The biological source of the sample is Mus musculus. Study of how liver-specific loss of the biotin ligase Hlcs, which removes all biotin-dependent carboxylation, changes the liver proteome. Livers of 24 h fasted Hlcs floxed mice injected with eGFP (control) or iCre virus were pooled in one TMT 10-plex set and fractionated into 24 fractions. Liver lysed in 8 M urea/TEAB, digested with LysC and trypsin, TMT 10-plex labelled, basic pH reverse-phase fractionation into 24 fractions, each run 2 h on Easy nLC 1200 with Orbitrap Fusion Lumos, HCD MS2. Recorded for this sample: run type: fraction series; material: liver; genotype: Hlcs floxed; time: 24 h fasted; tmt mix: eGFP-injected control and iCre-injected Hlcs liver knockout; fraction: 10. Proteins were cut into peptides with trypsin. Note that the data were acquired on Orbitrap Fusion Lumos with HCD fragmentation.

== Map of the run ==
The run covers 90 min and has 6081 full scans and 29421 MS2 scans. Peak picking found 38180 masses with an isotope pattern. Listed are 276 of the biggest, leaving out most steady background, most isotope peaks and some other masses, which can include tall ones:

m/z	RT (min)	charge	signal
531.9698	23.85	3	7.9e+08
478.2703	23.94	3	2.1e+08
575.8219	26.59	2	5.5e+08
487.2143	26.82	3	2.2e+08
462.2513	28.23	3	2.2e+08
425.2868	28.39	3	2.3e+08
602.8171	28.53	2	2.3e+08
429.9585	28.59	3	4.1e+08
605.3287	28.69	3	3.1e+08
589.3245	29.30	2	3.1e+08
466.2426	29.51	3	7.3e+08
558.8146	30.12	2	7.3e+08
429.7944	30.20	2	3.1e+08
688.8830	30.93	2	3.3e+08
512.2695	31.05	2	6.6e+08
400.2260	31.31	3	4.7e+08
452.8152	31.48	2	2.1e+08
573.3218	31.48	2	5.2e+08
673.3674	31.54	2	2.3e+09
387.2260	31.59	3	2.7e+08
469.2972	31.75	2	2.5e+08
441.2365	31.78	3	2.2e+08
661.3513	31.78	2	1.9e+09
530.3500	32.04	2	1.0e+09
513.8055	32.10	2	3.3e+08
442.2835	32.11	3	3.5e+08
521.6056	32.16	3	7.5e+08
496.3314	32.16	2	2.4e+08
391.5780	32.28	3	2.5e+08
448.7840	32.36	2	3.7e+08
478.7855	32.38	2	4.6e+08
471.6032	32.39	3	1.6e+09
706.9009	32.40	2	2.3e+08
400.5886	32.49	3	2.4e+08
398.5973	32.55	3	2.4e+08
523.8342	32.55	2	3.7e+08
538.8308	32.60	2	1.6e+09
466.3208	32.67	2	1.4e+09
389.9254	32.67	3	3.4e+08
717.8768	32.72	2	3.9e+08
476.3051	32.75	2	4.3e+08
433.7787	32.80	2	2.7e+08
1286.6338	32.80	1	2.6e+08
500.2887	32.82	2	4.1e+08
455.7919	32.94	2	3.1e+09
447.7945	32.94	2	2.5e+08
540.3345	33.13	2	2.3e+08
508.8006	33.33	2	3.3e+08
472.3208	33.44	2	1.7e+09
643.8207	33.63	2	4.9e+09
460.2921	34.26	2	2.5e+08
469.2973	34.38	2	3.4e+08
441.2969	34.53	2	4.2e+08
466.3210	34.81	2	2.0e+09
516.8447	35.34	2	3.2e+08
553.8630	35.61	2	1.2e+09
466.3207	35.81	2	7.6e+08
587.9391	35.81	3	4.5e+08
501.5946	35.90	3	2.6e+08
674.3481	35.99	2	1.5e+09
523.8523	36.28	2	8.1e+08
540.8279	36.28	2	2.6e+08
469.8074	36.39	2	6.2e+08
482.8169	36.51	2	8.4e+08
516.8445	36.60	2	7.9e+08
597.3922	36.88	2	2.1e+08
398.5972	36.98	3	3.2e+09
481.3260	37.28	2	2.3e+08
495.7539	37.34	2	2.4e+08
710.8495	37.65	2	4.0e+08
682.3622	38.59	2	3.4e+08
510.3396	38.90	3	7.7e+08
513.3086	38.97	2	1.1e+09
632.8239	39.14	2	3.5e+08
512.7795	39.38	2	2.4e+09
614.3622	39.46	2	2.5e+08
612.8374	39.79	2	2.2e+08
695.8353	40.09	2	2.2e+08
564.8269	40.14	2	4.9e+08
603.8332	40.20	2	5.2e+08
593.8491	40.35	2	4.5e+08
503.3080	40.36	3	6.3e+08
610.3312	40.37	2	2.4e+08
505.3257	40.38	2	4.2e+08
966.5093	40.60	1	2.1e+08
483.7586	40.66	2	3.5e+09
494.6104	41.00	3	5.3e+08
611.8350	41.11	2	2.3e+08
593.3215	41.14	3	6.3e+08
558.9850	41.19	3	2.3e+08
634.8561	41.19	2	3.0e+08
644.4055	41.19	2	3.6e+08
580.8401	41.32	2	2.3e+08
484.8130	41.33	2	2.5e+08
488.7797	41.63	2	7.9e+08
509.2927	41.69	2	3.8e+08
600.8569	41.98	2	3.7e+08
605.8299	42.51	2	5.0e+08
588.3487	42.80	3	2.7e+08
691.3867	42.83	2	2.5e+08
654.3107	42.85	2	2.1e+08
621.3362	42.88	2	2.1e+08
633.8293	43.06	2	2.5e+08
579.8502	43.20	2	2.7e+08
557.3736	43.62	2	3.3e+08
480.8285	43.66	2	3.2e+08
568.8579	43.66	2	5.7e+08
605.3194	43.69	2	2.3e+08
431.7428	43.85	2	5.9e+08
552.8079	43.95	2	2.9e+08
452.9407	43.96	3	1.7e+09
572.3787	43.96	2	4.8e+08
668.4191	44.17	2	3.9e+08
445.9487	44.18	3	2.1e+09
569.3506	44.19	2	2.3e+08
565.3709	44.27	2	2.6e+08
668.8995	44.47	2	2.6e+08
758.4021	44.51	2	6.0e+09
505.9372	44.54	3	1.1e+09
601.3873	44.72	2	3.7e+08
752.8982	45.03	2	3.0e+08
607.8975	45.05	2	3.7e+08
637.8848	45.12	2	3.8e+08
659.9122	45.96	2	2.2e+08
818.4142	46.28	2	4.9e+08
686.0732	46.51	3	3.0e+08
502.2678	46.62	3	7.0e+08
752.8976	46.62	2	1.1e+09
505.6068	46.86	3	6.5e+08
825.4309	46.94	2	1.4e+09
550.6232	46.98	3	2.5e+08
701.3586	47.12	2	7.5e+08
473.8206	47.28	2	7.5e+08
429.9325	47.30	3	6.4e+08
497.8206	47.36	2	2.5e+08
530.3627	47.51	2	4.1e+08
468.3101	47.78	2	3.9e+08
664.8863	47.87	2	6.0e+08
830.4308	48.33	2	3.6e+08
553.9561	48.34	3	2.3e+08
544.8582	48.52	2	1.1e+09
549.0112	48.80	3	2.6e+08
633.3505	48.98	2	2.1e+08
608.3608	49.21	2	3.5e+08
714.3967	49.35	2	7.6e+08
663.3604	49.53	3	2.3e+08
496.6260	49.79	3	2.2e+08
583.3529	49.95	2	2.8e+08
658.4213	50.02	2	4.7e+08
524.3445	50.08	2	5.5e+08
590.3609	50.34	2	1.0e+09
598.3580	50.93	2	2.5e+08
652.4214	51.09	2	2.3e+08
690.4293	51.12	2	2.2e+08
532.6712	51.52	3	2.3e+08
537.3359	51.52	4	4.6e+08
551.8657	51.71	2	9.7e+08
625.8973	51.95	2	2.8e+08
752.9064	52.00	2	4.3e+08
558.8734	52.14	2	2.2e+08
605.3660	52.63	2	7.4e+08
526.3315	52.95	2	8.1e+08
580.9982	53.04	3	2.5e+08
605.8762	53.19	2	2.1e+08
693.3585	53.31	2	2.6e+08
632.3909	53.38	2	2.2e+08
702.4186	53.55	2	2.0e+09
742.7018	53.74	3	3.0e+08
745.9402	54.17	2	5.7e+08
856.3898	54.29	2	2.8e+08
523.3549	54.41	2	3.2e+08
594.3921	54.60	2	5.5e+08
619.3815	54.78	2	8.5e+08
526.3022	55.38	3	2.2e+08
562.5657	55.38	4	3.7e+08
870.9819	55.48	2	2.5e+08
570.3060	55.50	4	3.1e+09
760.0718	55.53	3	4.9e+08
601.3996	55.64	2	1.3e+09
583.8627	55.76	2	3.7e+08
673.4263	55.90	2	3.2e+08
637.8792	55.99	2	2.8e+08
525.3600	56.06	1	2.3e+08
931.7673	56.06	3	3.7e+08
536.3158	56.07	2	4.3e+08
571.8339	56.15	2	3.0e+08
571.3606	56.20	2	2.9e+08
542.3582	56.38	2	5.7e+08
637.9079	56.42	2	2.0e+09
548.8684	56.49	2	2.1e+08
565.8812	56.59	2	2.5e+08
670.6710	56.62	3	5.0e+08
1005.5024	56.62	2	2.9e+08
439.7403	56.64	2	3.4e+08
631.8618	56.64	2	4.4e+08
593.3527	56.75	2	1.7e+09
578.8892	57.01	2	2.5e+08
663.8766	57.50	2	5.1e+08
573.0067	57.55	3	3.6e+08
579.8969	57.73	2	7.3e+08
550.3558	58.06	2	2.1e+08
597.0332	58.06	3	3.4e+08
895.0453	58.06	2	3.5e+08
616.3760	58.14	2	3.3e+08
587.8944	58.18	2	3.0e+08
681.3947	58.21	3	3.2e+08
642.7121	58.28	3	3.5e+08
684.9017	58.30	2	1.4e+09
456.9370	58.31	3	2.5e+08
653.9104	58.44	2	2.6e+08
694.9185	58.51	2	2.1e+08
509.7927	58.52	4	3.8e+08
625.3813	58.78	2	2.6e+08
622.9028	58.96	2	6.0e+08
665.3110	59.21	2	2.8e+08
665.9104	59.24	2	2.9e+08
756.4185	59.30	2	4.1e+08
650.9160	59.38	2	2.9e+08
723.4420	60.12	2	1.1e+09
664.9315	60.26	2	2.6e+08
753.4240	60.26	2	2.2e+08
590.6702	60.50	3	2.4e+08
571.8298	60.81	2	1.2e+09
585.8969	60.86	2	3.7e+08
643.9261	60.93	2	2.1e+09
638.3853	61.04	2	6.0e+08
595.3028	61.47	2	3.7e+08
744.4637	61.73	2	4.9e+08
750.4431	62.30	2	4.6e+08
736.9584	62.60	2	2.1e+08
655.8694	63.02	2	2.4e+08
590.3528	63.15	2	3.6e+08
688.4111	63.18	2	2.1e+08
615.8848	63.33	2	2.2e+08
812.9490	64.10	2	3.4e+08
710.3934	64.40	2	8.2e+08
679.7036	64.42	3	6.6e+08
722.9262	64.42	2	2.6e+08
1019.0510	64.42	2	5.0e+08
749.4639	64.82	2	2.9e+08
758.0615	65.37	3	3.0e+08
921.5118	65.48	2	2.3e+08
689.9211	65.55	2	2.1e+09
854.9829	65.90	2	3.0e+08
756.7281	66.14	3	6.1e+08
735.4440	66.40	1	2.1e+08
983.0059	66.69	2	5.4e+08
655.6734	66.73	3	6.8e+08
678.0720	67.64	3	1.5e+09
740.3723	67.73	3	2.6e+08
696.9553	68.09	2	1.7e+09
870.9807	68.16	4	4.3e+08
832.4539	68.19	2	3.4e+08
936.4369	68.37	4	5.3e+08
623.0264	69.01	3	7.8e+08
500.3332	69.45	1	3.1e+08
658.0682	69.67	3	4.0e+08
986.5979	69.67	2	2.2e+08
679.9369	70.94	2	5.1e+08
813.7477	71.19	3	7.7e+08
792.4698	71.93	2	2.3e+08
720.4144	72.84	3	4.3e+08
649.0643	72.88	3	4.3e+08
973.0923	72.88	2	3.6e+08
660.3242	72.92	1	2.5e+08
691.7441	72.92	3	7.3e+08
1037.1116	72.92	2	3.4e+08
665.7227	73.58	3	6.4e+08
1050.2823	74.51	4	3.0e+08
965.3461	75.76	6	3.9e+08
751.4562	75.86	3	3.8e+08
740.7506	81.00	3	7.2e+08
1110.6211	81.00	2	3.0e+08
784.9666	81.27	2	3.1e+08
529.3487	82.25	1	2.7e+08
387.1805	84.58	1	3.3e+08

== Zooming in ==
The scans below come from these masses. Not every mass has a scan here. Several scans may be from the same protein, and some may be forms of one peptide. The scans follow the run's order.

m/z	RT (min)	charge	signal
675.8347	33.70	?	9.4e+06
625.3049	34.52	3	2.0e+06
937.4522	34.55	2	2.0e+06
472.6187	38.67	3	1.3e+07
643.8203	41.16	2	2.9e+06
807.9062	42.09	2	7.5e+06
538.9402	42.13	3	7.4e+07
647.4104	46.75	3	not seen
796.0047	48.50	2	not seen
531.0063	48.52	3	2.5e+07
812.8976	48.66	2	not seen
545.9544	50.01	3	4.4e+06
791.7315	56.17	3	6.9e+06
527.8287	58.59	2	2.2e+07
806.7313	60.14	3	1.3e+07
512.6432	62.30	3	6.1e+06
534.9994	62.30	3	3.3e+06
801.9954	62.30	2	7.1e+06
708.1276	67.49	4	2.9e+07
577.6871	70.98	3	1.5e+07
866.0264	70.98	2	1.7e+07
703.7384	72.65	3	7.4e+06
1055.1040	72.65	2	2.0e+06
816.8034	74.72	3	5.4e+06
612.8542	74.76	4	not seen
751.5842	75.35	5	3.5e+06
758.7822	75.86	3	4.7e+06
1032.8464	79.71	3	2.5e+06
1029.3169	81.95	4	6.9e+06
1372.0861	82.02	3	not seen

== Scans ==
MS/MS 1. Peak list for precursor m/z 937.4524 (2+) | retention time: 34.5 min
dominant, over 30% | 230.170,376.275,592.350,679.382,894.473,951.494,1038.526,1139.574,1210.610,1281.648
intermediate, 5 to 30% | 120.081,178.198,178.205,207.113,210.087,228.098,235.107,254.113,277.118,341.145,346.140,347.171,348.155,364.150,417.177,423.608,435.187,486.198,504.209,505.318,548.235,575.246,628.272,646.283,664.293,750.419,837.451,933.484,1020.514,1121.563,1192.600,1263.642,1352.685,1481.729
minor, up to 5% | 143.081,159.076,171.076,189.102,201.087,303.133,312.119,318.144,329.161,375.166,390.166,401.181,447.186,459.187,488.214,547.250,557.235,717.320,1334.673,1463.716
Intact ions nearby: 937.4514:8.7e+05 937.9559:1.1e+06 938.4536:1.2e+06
Labelled peaks: 1139.574 = y10; 1038.526 = y9; 1210.610 = y11; 951.494 = y8; 1281.648 = y12; 679.382 = y4; 376.275 = y1; 230.170 = whole tag; 592.350 = y3; 894.473 = y7; 1352.685 = y13; 750.419 = y5; 228.098 = b3-H2O; 837.451 = y6; 207.113 = internal SF-CO; 120.081 = Imm-F; 1192.600 = y11-H2O; 505.318 = y2; 348.155 = internal FEA; 364.150 = internal SFE; 277.118 = internal FE; 1020.514 = y9-H2O; 1481.729 = y14; 235.107 = internal SF; 575.246 = b6-H2O; 1121.563 = y10-H2O; 646.283 = b7-H2O; 1263.642 = y12-H2O; 346.140 = internal SFE-H2O; 504.209 = b5-H2O; 435.187 = internal SFEA; 933.484 = y8-H2O; 664.293 = b7; 1334.673 = y13-H2O; 717.320 = b8-H2O; 201.087 = internal EA; 1463.716 = y14-H2O; 159.076 = b2; 143.081 = internal AA; 375.166 = b4-H2O
Likeliest peptide: GTSFEAAATSGGSASSEK[TMT6plex] [0.99]
Source protein: Electron transfer flavoprotein subunit alpha, mitochondrial (Etfa, Q99LC5)

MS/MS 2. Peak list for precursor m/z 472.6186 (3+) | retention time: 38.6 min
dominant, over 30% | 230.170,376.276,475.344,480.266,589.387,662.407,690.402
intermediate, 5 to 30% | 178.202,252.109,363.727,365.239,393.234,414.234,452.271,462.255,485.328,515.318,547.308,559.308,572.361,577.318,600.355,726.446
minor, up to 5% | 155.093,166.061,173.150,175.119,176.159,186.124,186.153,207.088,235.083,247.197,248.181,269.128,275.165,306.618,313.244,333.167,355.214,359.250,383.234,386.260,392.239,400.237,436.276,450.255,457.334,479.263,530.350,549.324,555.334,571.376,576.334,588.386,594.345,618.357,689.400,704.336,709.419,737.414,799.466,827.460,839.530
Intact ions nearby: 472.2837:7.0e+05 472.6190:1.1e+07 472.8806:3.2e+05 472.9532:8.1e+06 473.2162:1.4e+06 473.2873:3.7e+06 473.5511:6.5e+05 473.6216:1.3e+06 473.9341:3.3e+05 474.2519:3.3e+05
Labelled peaks: 690.402 = b4; 480.266 = b2; 589.387 = y3; 662.407 = a4; 376.276 = y1; 475.344 = y2; 230.170 = whole tag; 393.234 = b1; 462.255 = b2-H2O; 726.446 = y4; 452.271 = a2; 363.727 = y4 2+; 572.361 = y3-NH3; 577.318 = b3; 252.109 = internal HN; 365.239 = a1; 559.308 = b3-H2O; 414.234 = b5 2+; 355.214 = y4-NH3 2+; 709.419 = y4-NH3; 549.324 = a3; 799.466 = a5; 839.530 = y5; 827.460 = b5; 457.334 = y2-H2O; 571.376 = y3-H2O; 359.250 = y1-NH3
Likeliest peptide: [TMT6plex]-YSPLHNVK[TMT6plex] [0.99]
Source protein: Prolyl endopeptidase (Prep, Q9QUR6)

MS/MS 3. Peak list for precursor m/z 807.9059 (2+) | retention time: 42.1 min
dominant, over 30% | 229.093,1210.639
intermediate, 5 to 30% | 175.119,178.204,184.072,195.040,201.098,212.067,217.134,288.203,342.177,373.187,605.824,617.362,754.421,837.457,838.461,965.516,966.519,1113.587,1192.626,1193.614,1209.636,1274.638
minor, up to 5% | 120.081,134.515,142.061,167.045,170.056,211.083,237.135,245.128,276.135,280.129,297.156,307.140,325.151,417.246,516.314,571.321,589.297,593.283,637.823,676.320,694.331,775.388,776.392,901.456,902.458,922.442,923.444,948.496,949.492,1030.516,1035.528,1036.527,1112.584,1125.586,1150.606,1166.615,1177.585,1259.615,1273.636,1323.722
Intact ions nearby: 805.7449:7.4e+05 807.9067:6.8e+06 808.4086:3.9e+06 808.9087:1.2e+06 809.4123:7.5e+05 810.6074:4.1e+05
Labelled peaks: 229.093 = b2; 1209.636 = y10-CH4SO; 212.067 = b2-NH3; 288.203 = y2; 754.421 = y6; 837.457 = y7-CH4SO; 201.098 = a2; 342.177 = b3; 965.516 = y8-CH4SO; 617.362 = y5; 175.119 = y1; 373.187 = internal PFQ; 1112.584 = y9-CH4SO; 516.314 = y4; 417.246 = y3; 1273.636 = y10; 211.083 = b2-H2O; 325.151 = b3-NH3; 120.081 = Imm-F; 901.456 = y7
Likeliest peptide: NNIPFQM[Oxidation]HTVELR [0.99]
Source protein: Glutathione S-transferase theta-1 (Gstt1, Q64471)

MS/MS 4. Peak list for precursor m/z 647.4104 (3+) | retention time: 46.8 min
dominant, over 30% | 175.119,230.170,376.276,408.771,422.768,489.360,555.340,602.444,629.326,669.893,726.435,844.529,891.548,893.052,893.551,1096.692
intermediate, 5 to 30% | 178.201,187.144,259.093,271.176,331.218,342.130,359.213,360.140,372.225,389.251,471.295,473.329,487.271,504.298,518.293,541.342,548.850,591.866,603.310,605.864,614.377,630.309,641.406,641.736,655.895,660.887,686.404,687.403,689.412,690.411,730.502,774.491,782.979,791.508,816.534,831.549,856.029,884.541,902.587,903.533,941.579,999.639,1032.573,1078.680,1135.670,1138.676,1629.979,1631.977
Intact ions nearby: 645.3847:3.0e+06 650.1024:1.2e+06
Labelled peaks: 230.170 = whole tag; 1096.692 = y8; 376.276 = y1; 669.893 = b8 2+; 422.768 = b3 2+; 489.360 = y2; 555.340 = b6 2+; 726.435 = b9 2+; 602.444 = y3; 844.529 = b3; 999.639 = y7; 831.549 = y5; 487.271 = b2; 605.864 = b7 2+; 471.295 = b4 2+; 359.213 = b1; 730.502 = y4; 816.534 = a3; 548.850 = y8 2+; 641.736 = parent-NH3 3+; 782.979 = b10 2+; 902.587 = y6; 791.508 = y10 2+; 660.887 = b8-H2O 2+; 331.218 = a1; 941.579 = b4; 1078.680 = y8-H2O; 641.406 = parent-H2O 3+
Likeliest peptide: [TMT6plex]-EQK[TMT6plex]PPATQLLK[TMT6plex] [0.99]
Source protein: Cysteine--tRNA ligase, cytoplasmic (Cars1, Q9ER72)

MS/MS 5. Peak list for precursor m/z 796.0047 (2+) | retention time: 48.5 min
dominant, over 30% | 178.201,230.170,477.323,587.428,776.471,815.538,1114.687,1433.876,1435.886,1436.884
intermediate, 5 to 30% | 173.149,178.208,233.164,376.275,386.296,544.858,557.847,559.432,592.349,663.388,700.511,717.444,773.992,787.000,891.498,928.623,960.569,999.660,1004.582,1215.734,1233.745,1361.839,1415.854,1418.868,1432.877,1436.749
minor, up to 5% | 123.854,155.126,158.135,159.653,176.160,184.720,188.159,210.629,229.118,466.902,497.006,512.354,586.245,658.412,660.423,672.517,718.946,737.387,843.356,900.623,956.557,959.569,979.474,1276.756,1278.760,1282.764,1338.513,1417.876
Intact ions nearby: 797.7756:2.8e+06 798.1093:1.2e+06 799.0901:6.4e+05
Labelled peaks: 1114.687 = b6; 815.538 = b3; 477.323 = y2; 230.170 = whole tag; 587.428 = b1; 776.471 = y5; 1004.582 = y7; 376.275 = y1; 787.000 = parent-H2O 2+; 928.623 = b4; 999.660 = b5; 891.498 = y6; 557.847 = b6 2+; 700.511 = b2; 559.432 = a1; 592.349 = y3; 663.388 = y4; 1215.734 = b7; 672.517 = a2; 229.118 = internal LD; 900.623 = a4
Likeliest peptide: [TMT6plex]-K[TMT6plex]LDLADTK[TMT6plex] [0.99]
Source protein: Retinol dehydrogenase 11 (Rdh11, Q9QYF1)

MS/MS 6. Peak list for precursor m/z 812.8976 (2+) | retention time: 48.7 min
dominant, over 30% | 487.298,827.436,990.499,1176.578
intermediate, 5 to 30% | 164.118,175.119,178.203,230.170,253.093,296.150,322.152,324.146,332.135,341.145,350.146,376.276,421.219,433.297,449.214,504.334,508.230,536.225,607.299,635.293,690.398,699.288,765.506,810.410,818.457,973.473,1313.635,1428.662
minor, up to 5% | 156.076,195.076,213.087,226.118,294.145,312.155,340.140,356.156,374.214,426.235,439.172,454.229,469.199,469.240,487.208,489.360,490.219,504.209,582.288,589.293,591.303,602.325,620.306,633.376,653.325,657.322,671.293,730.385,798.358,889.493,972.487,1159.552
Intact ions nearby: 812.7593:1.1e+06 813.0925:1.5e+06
Labelled peaks: 827.436 = y7; 990.499 = y8; 1176.578 = y9; 487.298 = y4; 350.146 = internal PDH; 607.299 = a5; 341.145 = internal PQD; 810.410 = y7-NH3; 536.225 = internal PDHW; 296.150 = internal HW-CO; 253.093 = internal DH; 1313.635 = y10; 175.119 = y1; 449.214 = b4; 1428.662 = y11; 421.219 = a4; 324.146 = internal HW; 635.293 = b5; 699.288 = internal PDHWY; 973.473 = y8-NH3; 602.325 = y5; 454.229 = internal PQDL; 798.358 = b6; 226.118 = internal PQ; 213.087 = internal PD; 439.172 = internal DHW; 294.145 = b3-H2O; 582.288 = internal PQDLQ; 504.209 = internal YPQD; 374.214 = y3; 972.487 = y8-H2O; 730.385 = y6; 653.325 = internal PQDLQA; 657.322 = y10 2+; 1159.552 = y9-NH3; 312.155 = b3; 487.208 = internal HWY
Likeliest peptide: VPDHWYPQDLQAR [0.99]
Source protein: Glutathione S-transferase theta-1 (Gstt1, Q64471)

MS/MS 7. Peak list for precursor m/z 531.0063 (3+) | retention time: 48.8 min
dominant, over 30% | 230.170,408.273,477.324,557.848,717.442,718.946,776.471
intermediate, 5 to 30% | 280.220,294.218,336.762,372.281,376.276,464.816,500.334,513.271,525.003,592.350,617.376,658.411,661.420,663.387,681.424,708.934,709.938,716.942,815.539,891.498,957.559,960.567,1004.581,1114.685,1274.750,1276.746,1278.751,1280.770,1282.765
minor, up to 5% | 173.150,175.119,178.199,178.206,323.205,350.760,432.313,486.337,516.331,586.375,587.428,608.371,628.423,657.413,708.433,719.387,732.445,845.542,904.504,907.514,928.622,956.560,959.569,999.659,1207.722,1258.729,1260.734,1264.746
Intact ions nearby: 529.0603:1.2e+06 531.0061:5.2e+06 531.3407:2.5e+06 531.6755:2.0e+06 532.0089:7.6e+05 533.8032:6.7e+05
Same neutral mass as scan 5, in a different charge state and at about the same time. Recurring here: scan 5's b6 2+, y1, y2, y3, y4, y5, y6 and y7.
Labelled peaks: 408.273 = b3 2+; 557.848 = b6 2+; 477.324 = y2; 230.170 = whole tag; 776.471 = y5; 663.387 = y4; 592.350 = y3; 815.539 = b3; 376.276 = y1; 1004.581 = y7; 1114.685 = b6; 464.816 = b4 2+; 891.498 = y6; 294.218 = b1 2+; 525.003 = parent-H2O 3+; 500.334 = b5 2+; 587.428 = b1; 350.760 = b2 2+; 928.622 = b4; 999.659 = b5; 608.371 = b7 2+
Likeliest peptide: [TMT6plex]-K[TMT6plex]LDLADTK[TMT6plex] [0.99]
Source protein: Retinol dehydrogenase 11 (Rdh11, Q9QYF1)

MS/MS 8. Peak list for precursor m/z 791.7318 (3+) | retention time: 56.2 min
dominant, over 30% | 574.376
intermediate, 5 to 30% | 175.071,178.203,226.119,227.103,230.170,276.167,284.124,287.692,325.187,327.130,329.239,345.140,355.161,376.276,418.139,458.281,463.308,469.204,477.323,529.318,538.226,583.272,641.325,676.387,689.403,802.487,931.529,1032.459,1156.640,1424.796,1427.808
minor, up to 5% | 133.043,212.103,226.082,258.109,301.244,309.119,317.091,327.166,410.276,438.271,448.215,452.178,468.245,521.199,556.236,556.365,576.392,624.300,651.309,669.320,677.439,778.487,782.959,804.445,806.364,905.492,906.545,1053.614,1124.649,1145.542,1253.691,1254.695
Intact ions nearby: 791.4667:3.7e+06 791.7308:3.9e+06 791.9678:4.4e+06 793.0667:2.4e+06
Labelled peaks: 574.376 = y3; 230.170 = whole tag; 689.403 = y4; 355.161 = internal PQE; 376.276 = y1; 1156.640 = y8; 226.119 = internal PQ; 477.323 = y2; 583.272 = internal PQEID; 931.529 = y6; 802.487 = y5; 469.204 = internal PEGAN; 284.124 = internal PEG; 418.139 = b4-H2O; 287.692 = y3 2+; 227.103 = internal PE; 175.071 = b2; 556.236 = internal PEGANS; 468.245 = internal LPQE; 133.043 = Imm-C(cam); 317.091 = b3-H2O; 258.109 = internal QE; 556.365 = y3-H2O
Likeliest peptide: SSC[Carbamidomethyl]TLPEGANSLPQEIDPTK[TMT6plex] [0.90]
Source protein: Transmembrane 9 superfamily member 4 (Tm9sf4, Q8BH24)

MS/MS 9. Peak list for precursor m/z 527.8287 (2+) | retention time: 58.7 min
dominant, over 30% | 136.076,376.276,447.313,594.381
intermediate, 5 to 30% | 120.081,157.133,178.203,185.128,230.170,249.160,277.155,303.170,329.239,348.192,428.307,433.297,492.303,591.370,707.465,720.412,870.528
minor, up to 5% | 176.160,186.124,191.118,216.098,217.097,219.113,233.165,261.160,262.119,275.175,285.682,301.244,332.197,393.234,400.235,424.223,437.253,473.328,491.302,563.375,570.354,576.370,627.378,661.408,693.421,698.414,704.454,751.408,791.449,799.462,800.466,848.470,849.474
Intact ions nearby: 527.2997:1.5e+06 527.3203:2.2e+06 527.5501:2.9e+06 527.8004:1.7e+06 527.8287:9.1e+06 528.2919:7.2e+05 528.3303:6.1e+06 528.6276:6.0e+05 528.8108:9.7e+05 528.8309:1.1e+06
Labelled peaks: 594.381 = y3; 136.076 = Imm-Y; 447.313 = y2; 376.276 = y1; 249.160 = internal IY-CO; 157.133 = a2; 707.465 = y4; 185.128 = b2; 230.170 = whole tag; 348.192 = b3; 120.081 = Imm-F; 870.528 = y5; 277.155 = internal IY; 233.165 = internal IF-CO; 332.197 = internal IFA; 191.118 = internal FA-CO; 576.370 = y3-H2O; 219.113 = internal FA; 424.223 = internal YIF; 261.160 = internal IF
Likeliest peptide: AIYIFAK[TMT6plex] [0.99]
Source protein: Glutathione S-transferase theta-1 (Gstt1, Q64471)

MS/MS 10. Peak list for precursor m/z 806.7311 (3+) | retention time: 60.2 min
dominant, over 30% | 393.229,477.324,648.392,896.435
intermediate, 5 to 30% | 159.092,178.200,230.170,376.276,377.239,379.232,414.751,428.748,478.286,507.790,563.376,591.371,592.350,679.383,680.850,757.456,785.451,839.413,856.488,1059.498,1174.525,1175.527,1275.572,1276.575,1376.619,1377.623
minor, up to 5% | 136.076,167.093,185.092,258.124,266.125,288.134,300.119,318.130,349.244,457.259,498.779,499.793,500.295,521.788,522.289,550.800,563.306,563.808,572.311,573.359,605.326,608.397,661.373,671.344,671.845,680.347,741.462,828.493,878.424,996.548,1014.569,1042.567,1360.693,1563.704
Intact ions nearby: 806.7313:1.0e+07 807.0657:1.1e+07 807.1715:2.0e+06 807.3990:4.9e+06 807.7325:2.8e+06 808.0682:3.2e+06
Labelled peaks: 648.392 = b4; 393.229 = b5 2+; 477.324 = y2; 896.435 = y6; 428.748 = b6 2+; 785.451 = b5; 856.488 = b6; 230.170 = whole tag; 1059.498 = y7; 679.383 = y4; 376.276 = y1; 757.456 = a5; 478.286 = b2; 591.371 = b3; 159.092 = Imm-W; 839.413 = y5; 1276.575 = y9 M+1; 592.350 = y3; 1175.527 = y8 M+1; 1174.525 = y8; 1275.572 = y9; 1377.623 = y10 M+1; 1376.619 = y10; 377.239 = b1; 680.850 = b10 2+ M+1; 563.376 = a3; 680.347 = b10 2+; 572.311 = b8 2+; 136.076 = Imm-Y; 563.808 = b8-H2O 2+ M+1; 522.289 = b7 2+ M+1; 563.306 = b8-H2O 2+; 521.788 = b7 2+; 828.493 = a6; 671.845 = b10-H2O 2+ M+1; 671.344 = b10-H2O 2+; 258.124 = internal AW; 349.244 = a1; 878.424 = y6-H2O; 300.119 = internal TTD-H2O; 573.359 = b3-H2O; 266.125 = internal GHA; 1042.567 = b7; 288.134 = internal WT; 661.373 = y4-H2O; 1014.569 = a7; 318.130 = internal TTD
Likeliest peptide: [TMT6plex]-FTIGHAWTTDYGC[Carbamidomethyl]SDTK[TMT6plex] [0.99]
Source protein: Prolyl endopeptidase (Prep, Q9QUR6)

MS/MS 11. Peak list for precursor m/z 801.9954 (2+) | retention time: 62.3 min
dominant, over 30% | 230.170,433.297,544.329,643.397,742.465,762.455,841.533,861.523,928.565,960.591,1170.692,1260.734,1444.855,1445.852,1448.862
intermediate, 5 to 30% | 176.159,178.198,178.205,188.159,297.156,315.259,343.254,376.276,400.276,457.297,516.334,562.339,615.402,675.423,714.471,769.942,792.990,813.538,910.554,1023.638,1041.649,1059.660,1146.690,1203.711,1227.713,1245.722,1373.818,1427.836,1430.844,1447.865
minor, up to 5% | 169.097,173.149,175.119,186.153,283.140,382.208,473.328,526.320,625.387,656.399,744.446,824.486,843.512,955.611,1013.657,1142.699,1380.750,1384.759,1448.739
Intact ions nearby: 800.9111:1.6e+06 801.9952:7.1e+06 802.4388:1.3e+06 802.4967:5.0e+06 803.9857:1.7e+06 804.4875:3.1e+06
Labelled peaks: 230.170 = whole tag; 742.465 = b6; 643.397 = b5; 762.455 = y5; 544.329 = b4; 433.297 = y2; 841.533 = b7; 1260.734 = y11; 861.523 = y6; 928.565 = b8; 960.591 = y7; 1170.692 = b10; 615.402 = a5; 343.254 = b1; 562.339 = y3; 376.276 = y1; 315.259 = a1; 675.423 = y4; 792.990 = parent-H2O 2+; 1041.649 = b9; 1023.638 = b9-H2O; 457.297 = b3; 516.334 = a4; 714.471 = a6; 400.276 = b2; 910.554 = b8-H2O; 1059.660 = y8; 1203.711 = y10; 1146.690 = y9; 1227.713 = b11; 813.538 = a7; 625.387 = b5-H2O; 1142.699 = a10; 526.320 = b4-H2O; 1013.657 = a9; 744.446 = y5-H2O; 843.512 = y6-H2O
Likeliest peptide: [TMT6plex]-LGGSVVVSLEGK[TMT6plex] [0.99]
Source protein: Cofilin-2 (Cfl2, P45591)

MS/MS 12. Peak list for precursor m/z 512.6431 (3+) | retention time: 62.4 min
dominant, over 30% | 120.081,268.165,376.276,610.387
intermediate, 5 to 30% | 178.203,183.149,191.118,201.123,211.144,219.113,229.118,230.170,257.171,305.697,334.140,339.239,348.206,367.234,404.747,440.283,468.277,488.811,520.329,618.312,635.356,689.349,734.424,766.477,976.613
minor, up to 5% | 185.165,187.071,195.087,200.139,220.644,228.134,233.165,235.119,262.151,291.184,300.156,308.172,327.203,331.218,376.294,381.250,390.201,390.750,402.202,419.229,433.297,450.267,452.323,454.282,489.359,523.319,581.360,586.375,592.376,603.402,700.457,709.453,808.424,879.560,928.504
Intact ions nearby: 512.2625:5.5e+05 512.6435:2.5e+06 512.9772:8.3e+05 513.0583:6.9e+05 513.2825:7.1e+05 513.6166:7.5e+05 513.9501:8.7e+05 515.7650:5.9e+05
Labelled peaks: 610.387 = y3; 120.081 = Imm-F; 376.276 = y1; 268.165 = internal PLG; 334.140 = b3; 191.118 = a2; 305.697 = y3 2+; 230.170 = whole tag; 183.149 = internal LP-CO; 201.123 = internal DI-CO; 257.171 = y2 2+; 219.113 = b2; 211.144 = internal LP; 976.613 = y7; 367.234 = internal PLGV; 488.811 = y7 2+; 229.118 = internal DI; 766.477 = y5; 440.283 = y6 2+; 381.250 = internal LPLG; 235.119 = internal PH; 300.156 = internal ADI; 879.560 = y6; 709.453 = y4; 592.376 = y3-H2O; 187.071 = internal AD
Likeliest peptide: FADILPLGVPHK[TMT6plex] [0.99]
Source protein: Cytochrome P450 (Cyp2d22, Q9JKY7)

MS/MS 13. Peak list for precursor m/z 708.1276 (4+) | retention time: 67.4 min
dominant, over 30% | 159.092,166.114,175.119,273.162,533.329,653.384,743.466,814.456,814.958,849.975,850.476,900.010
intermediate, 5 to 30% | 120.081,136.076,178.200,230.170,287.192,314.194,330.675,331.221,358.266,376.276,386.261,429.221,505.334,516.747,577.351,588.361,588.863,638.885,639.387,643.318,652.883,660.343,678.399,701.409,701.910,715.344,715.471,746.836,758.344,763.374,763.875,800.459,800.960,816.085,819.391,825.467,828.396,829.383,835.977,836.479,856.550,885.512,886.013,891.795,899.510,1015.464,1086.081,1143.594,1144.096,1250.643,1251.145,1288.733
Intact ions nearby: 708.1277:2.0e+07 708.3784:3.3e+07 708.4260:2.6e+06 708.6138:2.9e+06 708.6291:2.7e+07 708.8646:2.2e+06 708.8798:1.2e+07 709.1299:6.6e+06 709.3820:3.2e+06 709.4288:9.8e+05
Labelled peaks: 166.114 = y2 2+; 533.329 = b3; 159.092 = Imm-W; 814.456 = b12 2+; 849.975 = b13 2+; 175.119 = y1; 743.466 = b5; 273.162 = y4 2+; 653.384 = b9 2+ M+1; 386.261 = b2; 330.675 = y5 2+; 652.883 = b9 2+; 331.221 = y2; 763.875 = y13 2+ M+1; 856.550 = b6; 899.510 = b14 2+; 829.383 = y7-NH3; 230.170 = whole tag; 701.910 = b10 2+ M+1; 358.266 = a2; 120.081 = Imm-F; 1015.464 = y8-NH3; 588.863 = b8 2+ M+1; 763.374 = y13 2+; 287.192 = b1; 701.409 = b10 2+; 588.361 = b8 2+; 314.194 = y2-NH3; 828.396 = y7-H2O; 758.344 = y6-NH3; 715.471 = a5; 136.076 = Imm-Y; 660.343 = y5; 516.747 = y8 2+; 429.221 = y3-NH3; 643.318 = y5-NH3; 505.334 = a3
Likeliest peptide: [TMT6plex]-GVFPLLYREPPEAVWADDVDRR [0.99]
Source protein: Pyruvate kinase PKLR (Pklr, P53657)

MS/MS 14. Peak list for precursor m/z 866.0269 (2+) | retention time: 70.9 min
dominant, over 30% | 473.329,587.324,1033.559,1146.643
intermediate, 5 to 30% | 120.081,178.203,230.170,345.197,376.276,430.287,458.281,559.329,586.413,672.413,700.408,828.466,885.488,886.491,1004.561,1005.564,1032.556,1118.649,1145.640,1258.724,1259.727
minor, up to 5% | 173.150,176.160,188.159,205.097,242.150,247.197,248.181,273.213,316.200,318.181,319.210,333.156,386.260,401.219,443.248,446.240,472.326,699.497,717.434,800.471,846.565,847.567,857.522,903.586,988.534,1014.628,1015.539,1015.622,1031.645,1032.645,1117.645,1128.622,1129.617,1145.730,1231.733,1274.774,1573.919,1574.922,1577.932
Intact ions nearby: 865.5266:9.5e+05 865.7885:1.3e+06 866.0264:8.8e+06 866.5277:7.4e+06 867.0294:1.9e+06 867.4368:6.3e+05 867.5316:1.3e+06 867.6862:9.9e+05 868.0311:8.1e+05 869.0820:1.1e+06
Labelled peaks: 473.329 = y2; 587.324 = b3; 345.197 = b1; 230.170 = whole tag; 1032.556 = b7; 885.488 = b6; 886.491 = b6 M+1; 700.408 = b4; 828.466 = b5; 1145.640 = b8; 376.276 = y1; 458.281 = b2; 1004.561 = a7; 586.413 = y3; 430.287 = a2; 559.329 = a3; 1258.724 = b9; 120.081 = Imm-F; 672.413 = a4; 903.586 = y6; 800.471 = a5; 699.497 = y4; 333.156 = internal QGF; 318.181 = internal GFL; 1117.645 = a8; 1129.617 = b8-NH3 M+1; 446.240 = internal LQGF; 1128.622 = b8-NH3; 1015.539 = b7-NH3; 242.150 = internal LQ; 205.097 = internal GF; 846.565 = y5; 1031.645 = y7
Likeliest peptide: [TMT6plex]-DIELQGFLIPK[TMT6plex] [0.99]
Source protein: Cytochrome P450 (Cyp2d22, Q9JKY7)

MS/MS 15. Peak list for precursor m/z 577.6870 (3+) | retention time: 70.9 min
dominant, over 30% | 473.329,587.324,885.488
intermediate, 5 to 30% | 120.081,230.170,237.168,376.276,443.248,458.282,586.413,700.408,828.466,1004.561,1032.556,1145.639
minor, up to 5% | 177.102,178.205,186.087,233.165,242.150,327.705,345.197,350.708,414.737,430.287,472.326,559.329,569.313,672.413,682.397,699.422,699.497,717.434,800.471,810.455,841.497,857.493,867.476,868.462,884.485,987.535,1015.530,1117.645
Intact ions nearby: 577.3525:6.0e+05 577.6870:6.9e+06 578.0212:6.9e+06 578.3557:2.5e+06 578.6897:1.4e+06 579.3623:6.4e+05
The same neutral mass as scan 14, in a different charge state and at about the same time. Shared peaks include scan 14's b5, b6, b7, b8, y1, y2, y3 and y4.
Labelled peaks: 473.329 = y2; 885.488 = b6; 587.324 = b3; 1032.556 = b7; 120.081 = Imm-F; 700.408 = b4; 376.276 = y1; 828.466 = b5; 1004.561 = a7; 237.168 = y2 2+; 230.170 = whole tag; 586.413 = y3; 458.282 = b2; 1145.639 = b8; 682.397 = b4-H2O; 345.197 = b1; 672.413 = a4; 559.329 = a3; 800.471 = a5; 699.497 = y4; 430.287 = a2; 868.462 = b6-NH3; 1015.530 = b7-NH3; 1117.645 = a8; 242.150 = internal LQ; 186.087 = internal QG; 857.493 = a6; 569.313 = b3-H2O; 810.455 = b5-H2O; 867.476 = b6-H2O
Likeliest peptide: [TMT6plex]-DIELQGFLIPK[TMT6plex] [0.99]
Source protein: Cytochrome P450 (Cyp2d22, Q9JKY7)

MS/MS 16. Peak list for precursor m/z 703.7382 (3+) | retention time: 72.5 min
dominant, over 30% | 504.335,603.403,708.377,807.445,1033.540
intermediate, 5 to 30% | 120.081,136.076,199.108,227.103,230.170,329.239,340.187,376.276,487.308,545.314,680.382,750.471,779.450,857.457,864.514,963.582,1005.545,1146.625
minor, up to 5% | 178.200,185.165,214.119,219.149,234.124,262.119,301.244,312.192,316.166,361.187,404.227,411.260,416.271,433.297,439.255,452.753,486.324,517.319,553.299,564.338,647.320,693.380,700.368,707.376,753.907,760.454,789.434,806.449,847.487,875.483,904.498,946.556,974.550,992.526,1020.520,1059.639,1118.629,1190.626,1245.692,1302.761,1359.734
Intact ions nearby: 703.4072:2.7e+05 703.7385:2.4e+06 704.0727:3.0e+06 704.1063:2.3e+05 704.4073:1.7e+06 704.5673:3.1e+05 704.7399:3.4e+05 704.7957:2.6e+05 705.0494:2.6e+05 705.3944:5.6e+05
Labelled peaks: 807.445 = b5; 708.377 = b4; 1033.540 = b7; 504.335 = y2; 603.403 = y3; 227.103 = internal PE; 545.314 = b3; 376.276 = y1; 864.514 = y5; 750.471 = y4; 230.170 = whole tag; 779.450 = a5; 1146.625 = b8; 680.382 = a4; 340.187 = internal PEI; 487.308 = y2-NH3; 963.582 = y6; 199.108 = internal PE-CO; 1005.545 = a7; 329.239 = b1; 120.081 = Imm-F; 136.076 = Imm-Y; 234.124 = internal NF-CO; 361.187 = internal VNF; 486.324 = y2-H2O; 946.556 = y6-NH3; 214.119 = internal VN; 262.119 = internal NF; 517.319 = a3; 553.299 = internal PEIVN; 416.271 = b2; 439.255 = internal VPEI; 1118.629 = a8; 1245.692 = b9; 301.244 = a1; 700.368 = internal PEIVNF; 1359.734 = b10; 904.498 = b6; 1302.761 = y9; 789.434 = b5-H2O; 1059.639 = y7-NH3
Likeliest peptide: [TMT6plex]-VSEYVPEIVNFVQK[TMT6plex] [0.99]
Source protein: Cysteine--tRNA ligase, cytoplasmic (Cars1, Q9ER72)

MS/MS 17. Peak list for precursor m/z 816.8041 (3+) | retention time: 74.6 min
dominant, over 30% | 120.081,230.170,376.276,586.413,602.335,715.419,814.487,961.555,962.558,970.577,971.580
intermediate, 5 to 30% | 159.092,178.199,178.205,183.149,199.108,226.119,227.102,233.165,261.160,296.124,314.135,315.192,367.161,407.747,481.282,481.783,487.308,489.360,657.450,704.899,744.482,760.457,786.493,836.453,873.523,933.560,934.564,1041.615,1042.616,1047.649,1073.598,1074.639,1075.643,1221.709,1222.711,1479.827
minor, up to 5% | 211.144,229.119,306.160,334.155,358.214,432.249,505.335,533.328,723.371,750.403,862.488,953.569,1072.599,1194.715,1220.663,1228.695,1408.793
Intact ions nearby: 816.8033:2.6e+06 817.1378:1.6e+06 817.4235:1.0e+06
Labelled peaks: 586.413 = y3; 971.580 = y7 M+1; 970.577 = y7; 814.487 = b5; 376.276 = y1; 961.555 = b6; 120.081 = Imm-F; 715.419 = b4; 602.335 = b3; 230.170 = whole tag; 159.092 = Imm-W; 744.482 = y5; 1075.643 = b7 M+1; 657.450 = y4; 1074.639 = b7; 489.360 = y2; 227.102 = internal PE; 1042.616 = y8 M+1; 1041.615 = y8; 314.135 = internal PES; 233.165 = internal FI-CO; 786.493 = a5; 1221.709 = b8; 199.108 = internal PE-CO; 933.560 = a6; 487.308 = b2; 481.783 = b6 2+ M+1; 407.747 = b5 2+; 296.124 = internal PES-H2O; 873.523 = y6; 481.282 = b6 2+; 183.149 = internal PL-CO; 261.160 = internal FI; 334.155 = internal FW; 358.214 = b4 2+; 211.144 = internal PL; 306.160 = internal FW-CO; 229.119 = internal DL
Likeliest peptide: K[TMT6plex]EDLVFIFWAPESAPLK[TMT6plex] [0.99]
Source protein: Cofilin-2 (Cfl2, P45591)

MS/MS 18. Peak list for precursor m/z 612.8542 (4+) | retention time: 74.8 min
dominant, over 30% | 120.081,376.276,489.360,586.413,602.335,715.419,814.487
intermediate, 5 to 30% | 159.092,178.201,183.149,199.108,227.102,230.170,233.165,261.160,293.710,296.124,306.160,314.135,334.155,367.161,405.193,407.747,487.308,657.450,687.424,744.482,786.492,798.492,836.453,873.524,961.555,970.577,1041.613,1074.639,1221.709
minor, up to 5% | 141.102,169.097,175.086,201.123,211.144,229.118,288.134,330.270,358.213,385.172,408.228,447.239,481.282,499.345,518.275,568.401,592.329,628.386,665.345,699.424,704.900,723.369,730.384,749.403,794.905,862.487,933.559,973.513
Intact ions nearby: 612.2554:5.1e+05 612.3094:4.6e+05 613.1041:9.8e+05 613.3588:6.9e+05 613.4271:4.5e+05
Same neutral mass as scan 17, in a different charge state and at about the same time. Recurring here: that scan's y1, y2, y3, y4, y5, y6, y7 and y8.
Labelled peaks: 586.413 = y3; 602.335 = b3; 715.419 = b4; 376.276 = y1; 489.360 = y2; 814.487 = b5; 120.081 = Imm-F; 961.555 = b6; 970.577 = y7; 293.710 = y3 2+; 230.170 = whole tag; 744.482 = y5; 786.492 = a5; 159.092 = Imm-W; 296.124 = internal PES-H2O; 227.102 = internal PE; 233.165 = internal FI-CO; 314.135 = internal PES; 657.450 = y4; 261.160 = internal FI; 334.155 = internal FW; 183.149 = internal PL-CO; 1074.639 = b7; 199.108 = internal PE-CO; 687.424 = a4; 487.308 = b2; 1041.613 = y8; 1221.709 = b8; 407.747 = b5 2+; 306.160 = internal FW-CO; 405.193 = internal FWA; 873.524 = y6; 933.559 = a6; 385.172 = internal APES; 481.282 = b6 2+; 447.239 = internal IFW; 211.144 = internal PL; 408.228 = internal FIF; 201.123 = internal DL-CO; 330.270 = a1; 169.097 = internal AP; 229.118 = internal DL; 358.213 = b4 2+; 141.102 = internal AP-CO; 518.275 = internal IFWA; 568.401 = y3-H2O
Likeliest peptide: K[TMT6plex]EDLVFIFWAPESAPLK[TMT6plex] [0.95]
Source protein: Cofilin-2 (Cfl2, P45591)

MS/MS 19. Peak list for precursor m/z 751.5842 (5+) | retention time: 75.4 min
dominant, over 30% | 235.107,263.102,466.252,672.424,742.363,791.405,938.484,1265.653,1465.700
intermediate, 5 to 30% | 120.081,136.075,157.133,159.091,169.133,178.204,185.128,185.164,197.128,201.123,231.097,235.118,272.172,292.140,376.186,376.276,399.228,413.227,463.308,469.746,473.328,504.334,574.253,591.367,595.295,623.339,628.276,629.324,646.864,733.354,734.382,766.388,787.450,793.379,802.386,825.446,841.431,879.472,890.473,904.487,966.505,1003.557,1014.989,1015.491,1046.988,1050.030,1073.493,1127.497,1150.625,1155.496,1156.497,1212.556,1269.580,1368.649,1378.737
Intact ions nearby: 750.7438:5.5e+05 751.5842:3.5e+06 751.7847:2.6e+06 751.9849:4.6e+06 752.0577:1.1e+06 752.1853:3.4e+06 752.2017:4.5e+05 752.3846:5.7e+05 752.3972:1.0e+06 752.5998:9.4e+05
Labelled peaks: 742.363 = y6; 1265.653 = b12; 938.484 = y8; 1465.700 = y14; 235.107 = a2; 466.252 = y4; 263.102 = b2; 169.133 = internal PV-CO; 1378.737 = b13; 157.133 = internal LA-CO; 595.295 = y5; 1269.580 = y12; 272.172 = y2; 841.431 = y7; 376.186 = b3; 629.324 = b6; 120.081 = Imm-F; 1015.491 = y19-CH4SO 2+ M+1; 197.128 = internal PV; 469.746 = y8 2+; 879.472 = b8; 766.388 = b7; 1150.625 = b11; 1014.989 = y19-CH4SO 2+; 966.505 = b9; 1046.988 = y19 2+; 733.354 = y14 2+; 185.128 = internal LA; 235.118 = internal PH; 1212.556 = y11; 231.097 = internal TE; 201.123 = internal IS; 292.140 = internal GPH; 1368.649 = y13
Likeliest peptide: DFLVGPHISLADLVAITELM[Oxidation]HPVGGGC[Carbamidomethyl]PVFEGHPR [0.95]
Source protein: Glutathione S-transferase theta-1 (Gstt1, Q64471)

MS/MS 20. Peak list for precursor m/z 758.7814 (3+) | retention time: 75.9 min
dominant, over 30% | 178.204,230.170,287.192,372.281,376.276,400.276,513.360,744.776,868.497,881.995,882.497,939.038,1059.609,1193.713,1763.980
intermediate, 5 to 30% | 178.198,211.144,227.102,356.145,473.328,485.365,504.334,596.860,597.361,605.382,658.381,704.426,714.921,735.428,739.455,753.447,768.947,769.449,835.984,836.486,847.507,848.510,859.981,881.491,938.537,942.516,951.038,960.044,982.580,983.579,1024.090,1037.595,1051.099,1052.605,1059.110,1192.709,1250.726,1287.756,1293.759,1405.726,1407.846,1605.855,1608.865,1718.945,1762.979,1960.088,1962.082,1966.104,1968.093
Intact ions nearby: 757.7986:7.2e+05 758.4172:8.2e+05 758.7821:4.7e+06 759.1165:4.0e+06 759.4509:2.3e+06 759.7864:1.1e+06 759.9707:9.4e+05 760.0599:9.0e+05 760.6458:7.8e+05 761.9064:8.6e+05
Labelled peaks: 400.276 = b2; 513.360 = b3; 230.170 = whole tag; 376.276 = y1; 868.497 = b6; 372.281 = a2; 287.192 = b1; 1192.709 = y8; 605.382 = y3; 739.455 = b5; 485.365 = a3; 881.491 = y13 2+; 356.145 = internal PEE; 983.579 = y6 M+1; 504.334 = y2; 982.580 = y6; 1293.759 = y9; 596.860 = y8 2+
Likeliest peptide: [TMT6plex]-GLLPEELTPLILETQK[TMT6plex] with a sodium ion in place of a proton (+21.982 Da) (unlocalised) [0.90]
Source protein: Electron transfer flavoprotein subunit alpha, mitochondrial (Etfa, Q99LC5)

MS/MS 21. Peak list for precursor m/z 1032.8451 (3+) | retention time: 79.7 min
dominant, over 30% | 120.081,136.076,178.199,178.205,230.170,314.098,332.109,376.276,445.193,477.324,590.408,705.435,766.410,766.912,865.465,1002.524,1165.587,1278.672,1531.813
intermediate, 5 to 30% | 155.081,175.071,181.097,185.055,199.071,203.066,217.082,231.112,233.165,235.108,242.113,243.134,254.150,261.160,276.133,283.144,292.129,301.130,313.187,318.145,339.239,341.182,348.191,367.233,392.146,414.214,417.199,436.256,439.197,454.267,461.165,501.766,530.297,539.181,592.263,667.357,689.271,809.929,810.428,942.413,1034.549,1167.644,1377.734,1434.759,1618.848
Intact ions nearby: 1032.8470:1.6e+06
Labelled peaks: 865.465 = y5; 1002.524 = y6; 314.098 = b3-H2O; 1165.587 = y7; 332.109 = b3; 1531.813 = y11; 590.408 = y3; 120.081 = Imm-F; 376.276 = y1; 477.324 = y2; 705.435 = y4; 766.912 = y11 2+ M+1; 766.410 = y11 2+; 230.170 = whole tag; 136.076 = Imm-Y; 1278.672 = y8; 445.193 = b4; 292.129 = internal YQ; 1618.848 = y12; 185.055 = b2-H2O; 254.150 = internal PGV; 1434.759 = y10; 261.160 = internal IF; 810.428 = y12 2+ M+1; 439.197 = internal FYQ; 501.766 = y6 2+; 155.081 = internal PG; 235.108 = internal SF; 367.233 = internal PGVI; 233.165 = internal IF-CO; 203.066 = b2; 199.071 = internal SE-H2O; 242.113 = internal SPG; 301.130 = internal YH; 530.297 = internal PGVIY; 348.191 = internal SFL; 175.071 = a2; 217.082 = internal SE; 667.357 = internal PGVIYH; 1377.734 = y9; 592.263 = b5; 809.929 = y12 2+; 341.182 = internal SPGV; 417.199 = a4; 243.134 = internal EI; 276.133 = internal QF; 414.214 = internal IYH
Likeliest peptide: DSEIFYQFTSFLSPGVIYHC[Carbamidomethyl]DLTK[TMT6plex] [0.99]
Source protein: Prolyl endopeptidase (Prep, Q9QUR6)

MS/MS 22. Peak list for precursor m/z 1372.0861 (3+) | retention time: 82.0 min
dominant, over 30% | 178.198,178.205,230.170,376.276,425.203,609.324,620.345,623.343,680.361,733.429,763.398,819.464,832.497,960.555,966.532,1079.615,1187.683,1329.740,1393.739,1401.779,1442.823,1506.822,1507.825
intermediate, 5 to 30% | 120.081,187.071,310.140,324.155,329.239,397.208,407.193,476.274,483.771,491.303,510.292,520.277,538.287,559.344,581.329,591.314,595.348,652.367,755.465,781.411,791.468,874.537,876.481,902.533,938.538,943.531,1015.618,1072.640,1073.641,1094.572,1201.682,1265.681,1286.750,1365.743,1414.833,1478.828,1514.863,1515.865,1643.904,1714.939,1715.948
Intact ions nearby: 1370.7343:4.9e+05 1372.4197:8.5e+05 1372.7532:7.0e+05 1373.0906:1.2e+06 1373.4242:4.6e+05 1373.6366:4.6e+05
Labelled peaks: 376.276 = y1; 1393.739 = b10; 966.532 = b6; 1507.825 = b11 M+1; 1506.822 = b11; 230.170 = whole tag; 819.464 = b5; 623.343 = b3; 733.429 = y4; 1329.740 = b10-CH4SO; 609.324 = internal PPETLA; 620.345 = y3; 960.555 = y6; 425.203 = internal PPET; 1079.615 = b7; 1442.823 = b11-CH4SO; 1187.683 = y8; 832.497 = y5; 1401.779 = y10; 1265.681 = b9; 491.303 = y2; 1073.641 = y7; 324.155 = internal PPE; 559.344 = b3-CH4SO; 902.533 = b6-CH4SO; 538.287 = internal PPETL; 1286.750 = y9; 1015.618 = b7-CH4SO; 755.465 = b5-CH4SO; 1478.828 = a11; 1201.682 = b9-CH4SO; 476.274 = b2; 1715.948 = y13 M+1; 120.081 = Imm-F; 943.531 = y6-NH3; 1365.743 = a10; 595.348 = a3; 1643.904 = y12; 1515.865 = y11 M+1; 1514.863 = y11; 791.468 = a5; 1714.939 = y13; 329.239 = b1; 938.538 = a6; 1072.640 = b8-CH4SO; 187.071 = internal GE
Likeliest peptide: [TMT6plex]-VM[Oxidation]FPVFLGEQIPPETLAATLAELDVNLQVLEDK[TMT6plex] [0.99]
Source protein: Glutathione S-transferase theta-1 (Gstt1, Q64471)

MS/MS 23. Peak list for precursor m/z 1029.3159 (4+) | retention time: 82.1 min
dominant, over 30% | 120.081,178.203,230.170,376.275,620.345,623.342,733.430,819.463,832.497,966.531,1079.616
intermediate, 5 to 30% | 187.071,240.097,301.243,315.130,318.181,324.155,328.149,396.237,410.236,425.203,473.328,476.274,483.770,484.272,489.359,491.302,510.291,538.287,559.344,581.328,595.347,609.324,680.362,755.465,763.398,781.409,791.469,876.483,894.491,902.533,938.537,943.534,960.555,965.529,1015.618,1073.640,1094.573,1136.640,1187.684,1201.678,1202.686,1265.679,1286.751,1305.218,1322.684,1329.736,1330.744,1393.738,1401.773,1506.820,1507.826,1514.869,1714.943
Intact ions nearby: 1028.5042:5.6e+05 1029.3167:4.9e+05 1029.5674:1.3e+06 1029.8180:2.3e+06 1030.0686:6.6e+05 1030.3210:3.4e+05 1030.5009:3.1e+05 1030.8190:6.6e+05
The same neutral mass as scan 22, in a different charge state and at about the same time. Recurring here: that scan's y5, y6, y7, y8, y9, y10, y11 and y13.
Labelled peaks: 966.531 = b6; 819.463 = b5; 376.275 = y1; 733.430 = y4; 620.345 = y3; 623.342 = b3; 230.170 = whole tag; 120.081 = Imm-F; 1079.616 = b7; 832.497 = y5; 491.302 = y2; 1393.738 = b10; 609.324 = internal PPETLA; 1187.684 = y8; 1265.679 = b9; 960.555 = y6; 1507.826 = b11 M+1; 324.155 = internal PPE; 425.203 = internal PPET; 902.533 = b6-CH4SO; 755.465 = b5-CH4SO; 538.287 = internal PPETL; 476.274 = b2; 1136.640 = b8; 1401.773 = y10; 1506.820 = b11; 1073.640 = y7; 187.071 = internal GE; 559.344 = b3-CH4SO; 1330.744 = b10-CH4SO M+1; 1329.736 = b10-CH4SO; 1286.751 = y9; 938.537 = a6; 315.130 = internal GEQ; 1714.943 = y13; 943.534 = y6-NH3; 1015.618 = b7-CH4SO; 328.149 = internal PET; 318.181 = internal FLG; 1514.869 = y11; 1202.686 = b9-CH4SO M+1; 791.469 = a5; 1201.678 = b9-CH4SO; 301.243 = a1; 595.347 = a3
Likeliest peptide: [TMT6plex]-VM[Oxidation]FPVFLGEQIPPETLAATLAELDVNLQVLEDK[TMT6plex] [0.99]
Source protein: Glutathione S-transferase theta-1 (Gstt1, Q64471)

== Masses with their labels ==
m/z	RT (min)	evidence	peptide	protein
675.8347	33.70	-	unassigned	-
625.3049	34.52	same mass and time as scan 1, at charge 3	GTSFEAAATSGGSASSEK[TMT6plex]	Etfa
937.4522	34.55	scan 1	GTSFEAAATSGGSASSEK[TMT6plex]	Etfa
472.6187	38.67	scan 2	[TMT6plex]-YSPLHNVK[TMT6plex]	Prep
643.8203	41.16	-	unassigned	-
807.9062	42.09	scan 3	NNIPFQM[Oxidation]HTVELR	Gstt1
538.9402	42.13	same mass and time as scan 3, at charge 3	NNIPFQM[Oxidation]HTVELR	Gstt1
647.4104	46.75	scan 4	[TMT6plex]-EQK[TMT6plex]PPATQLLK[TMT6plex]	Cars1
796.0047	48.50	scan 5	[TMT6plex]-K[TMT6plex]LDLADTK[TMT6plex]	Rdh11
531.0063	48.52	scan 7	[TMT6plex]-K[TMT6plex]LDLADTK[TMT6plex]	Rdh11
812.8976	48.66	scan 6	VPDHWYPQDLQAR	Gstt1
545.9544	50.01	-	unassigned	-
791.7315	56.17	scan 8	SSC[Carbamidomethyl]TLPEGANSLPQEIDPTK[TMT6plex]	Tm9sf4
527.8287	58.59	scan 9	AIYIFAK[TMT6plex]	Gstt1
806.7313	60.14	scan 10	[TMT6plex]-FTIGHAWTTDYGC[Carbamidomethyl]SDTK[TMT6plex]	Prep
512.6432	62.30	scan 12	FADILPLGVPHK[TMT6plex]	Cyp2d22
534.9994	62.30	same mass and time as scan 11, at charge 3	[TMT6plex]-LGGSVVVSLEGK[TMT6plex]	Cfl2
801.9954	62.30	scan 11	[TMT6plex]-LGGSVVVSLEGK[TMT6plex]	Cfl2
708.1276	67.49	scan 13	[TMT6plex]-GVFPLLYREPPEAVWADDVDRR	Pklr
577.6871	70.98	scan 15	[TMT6plex]-DIELQGFLIPK[TMT6plex]	Cyp2d22
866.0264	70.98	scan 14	[TMT6plex]-DIELQGFLIPK[TMT6plex]	Cyp2d22
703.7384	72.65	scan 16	[TMT6plex]-VSEYVPEIVNFVQK[TMT6plex]	Cars1
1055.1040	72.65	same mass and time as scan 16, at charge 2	[TMT6plex]-VSEYVPEIVNFVQK[TMT6plex]	Cars1
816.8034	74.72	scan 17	K[TMT6plex]EDLVFIFWAPESAPLK[TMT6plex]	Cfl2
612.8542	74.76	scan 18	K[TMT6plex]EDLVFIFWAPESAPLK[TMT6plex]	Cfl2
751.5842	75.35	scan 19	DFLVGPHISLADLVAITELM[Oxidation]HPVGGGC[Carbamidomethyl]PVFEGHPR	Gstt1
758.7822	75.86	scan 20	[TMT6plex]-GLLPEELTPLILETQK[TMT6plex], carrying a sodium ion in place of a proton (+21.982 Da) at an undetermined site	Etfa
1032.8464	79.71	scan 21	DSEIFYQFTSFLSPGVIYHC[Carbamidomethyl]DLTK[TMT6plex]	Prep
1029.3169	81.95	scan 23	[TMT6plex]-VM[Oxidation]FPVFLGEQIPPETLAATLAELDVNLQVLEDK[TMT6plex]	Gstt1
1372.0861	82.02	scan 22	[TMT6plex]-VM[Oxidation]FPVFLGEQIPPETLAATLAELDVNLQVLEDK[TMT6plex]	Gstt1

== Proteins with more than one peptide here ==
- Scans 1 and 20: 2 peptides of Electron transfer flavoprotein subunit alpha, mitochondrial (Etfa, Q99LC5). These scans cover residues 86-101 and 170-187 of its 333 residues.
- Scans 2, 10 and 21: 3 peptides of Prolyl endopeptidase (Prep, Q9QUR6). These scans cover residues 391-414, 589-605 and 614-621 of its 710 residues.
- Scans 3, 6, 9, 19, 22 and 23: 5 peptides of Glutathione S-transferase theta-1 (Gstt1, Q64471). These scans cover residues 16-22, 24-36, 80-92, 118-150 and 156-190 of its 240 residues.
- Scans 4 and 16: 2 peptides of Cysteine--tRNA ligase, cytoplasmic (Cars1, Q9ER72). These scans cover residues 200-210 and 324-337 of its 831 residues.
- Scans 11, 17 and 18: 2 peptides of Cofilin-2 (Cfl2, P45591). These scans cover residues 96-112 and 153-164 of its 166 residues.
- Scans 12, 14 and 15: 2 peptides of Cytochrome P450 (Cyp2d22, Q9JKY7). These scans cover residues 369-380 and 384-394 of its 500 residues.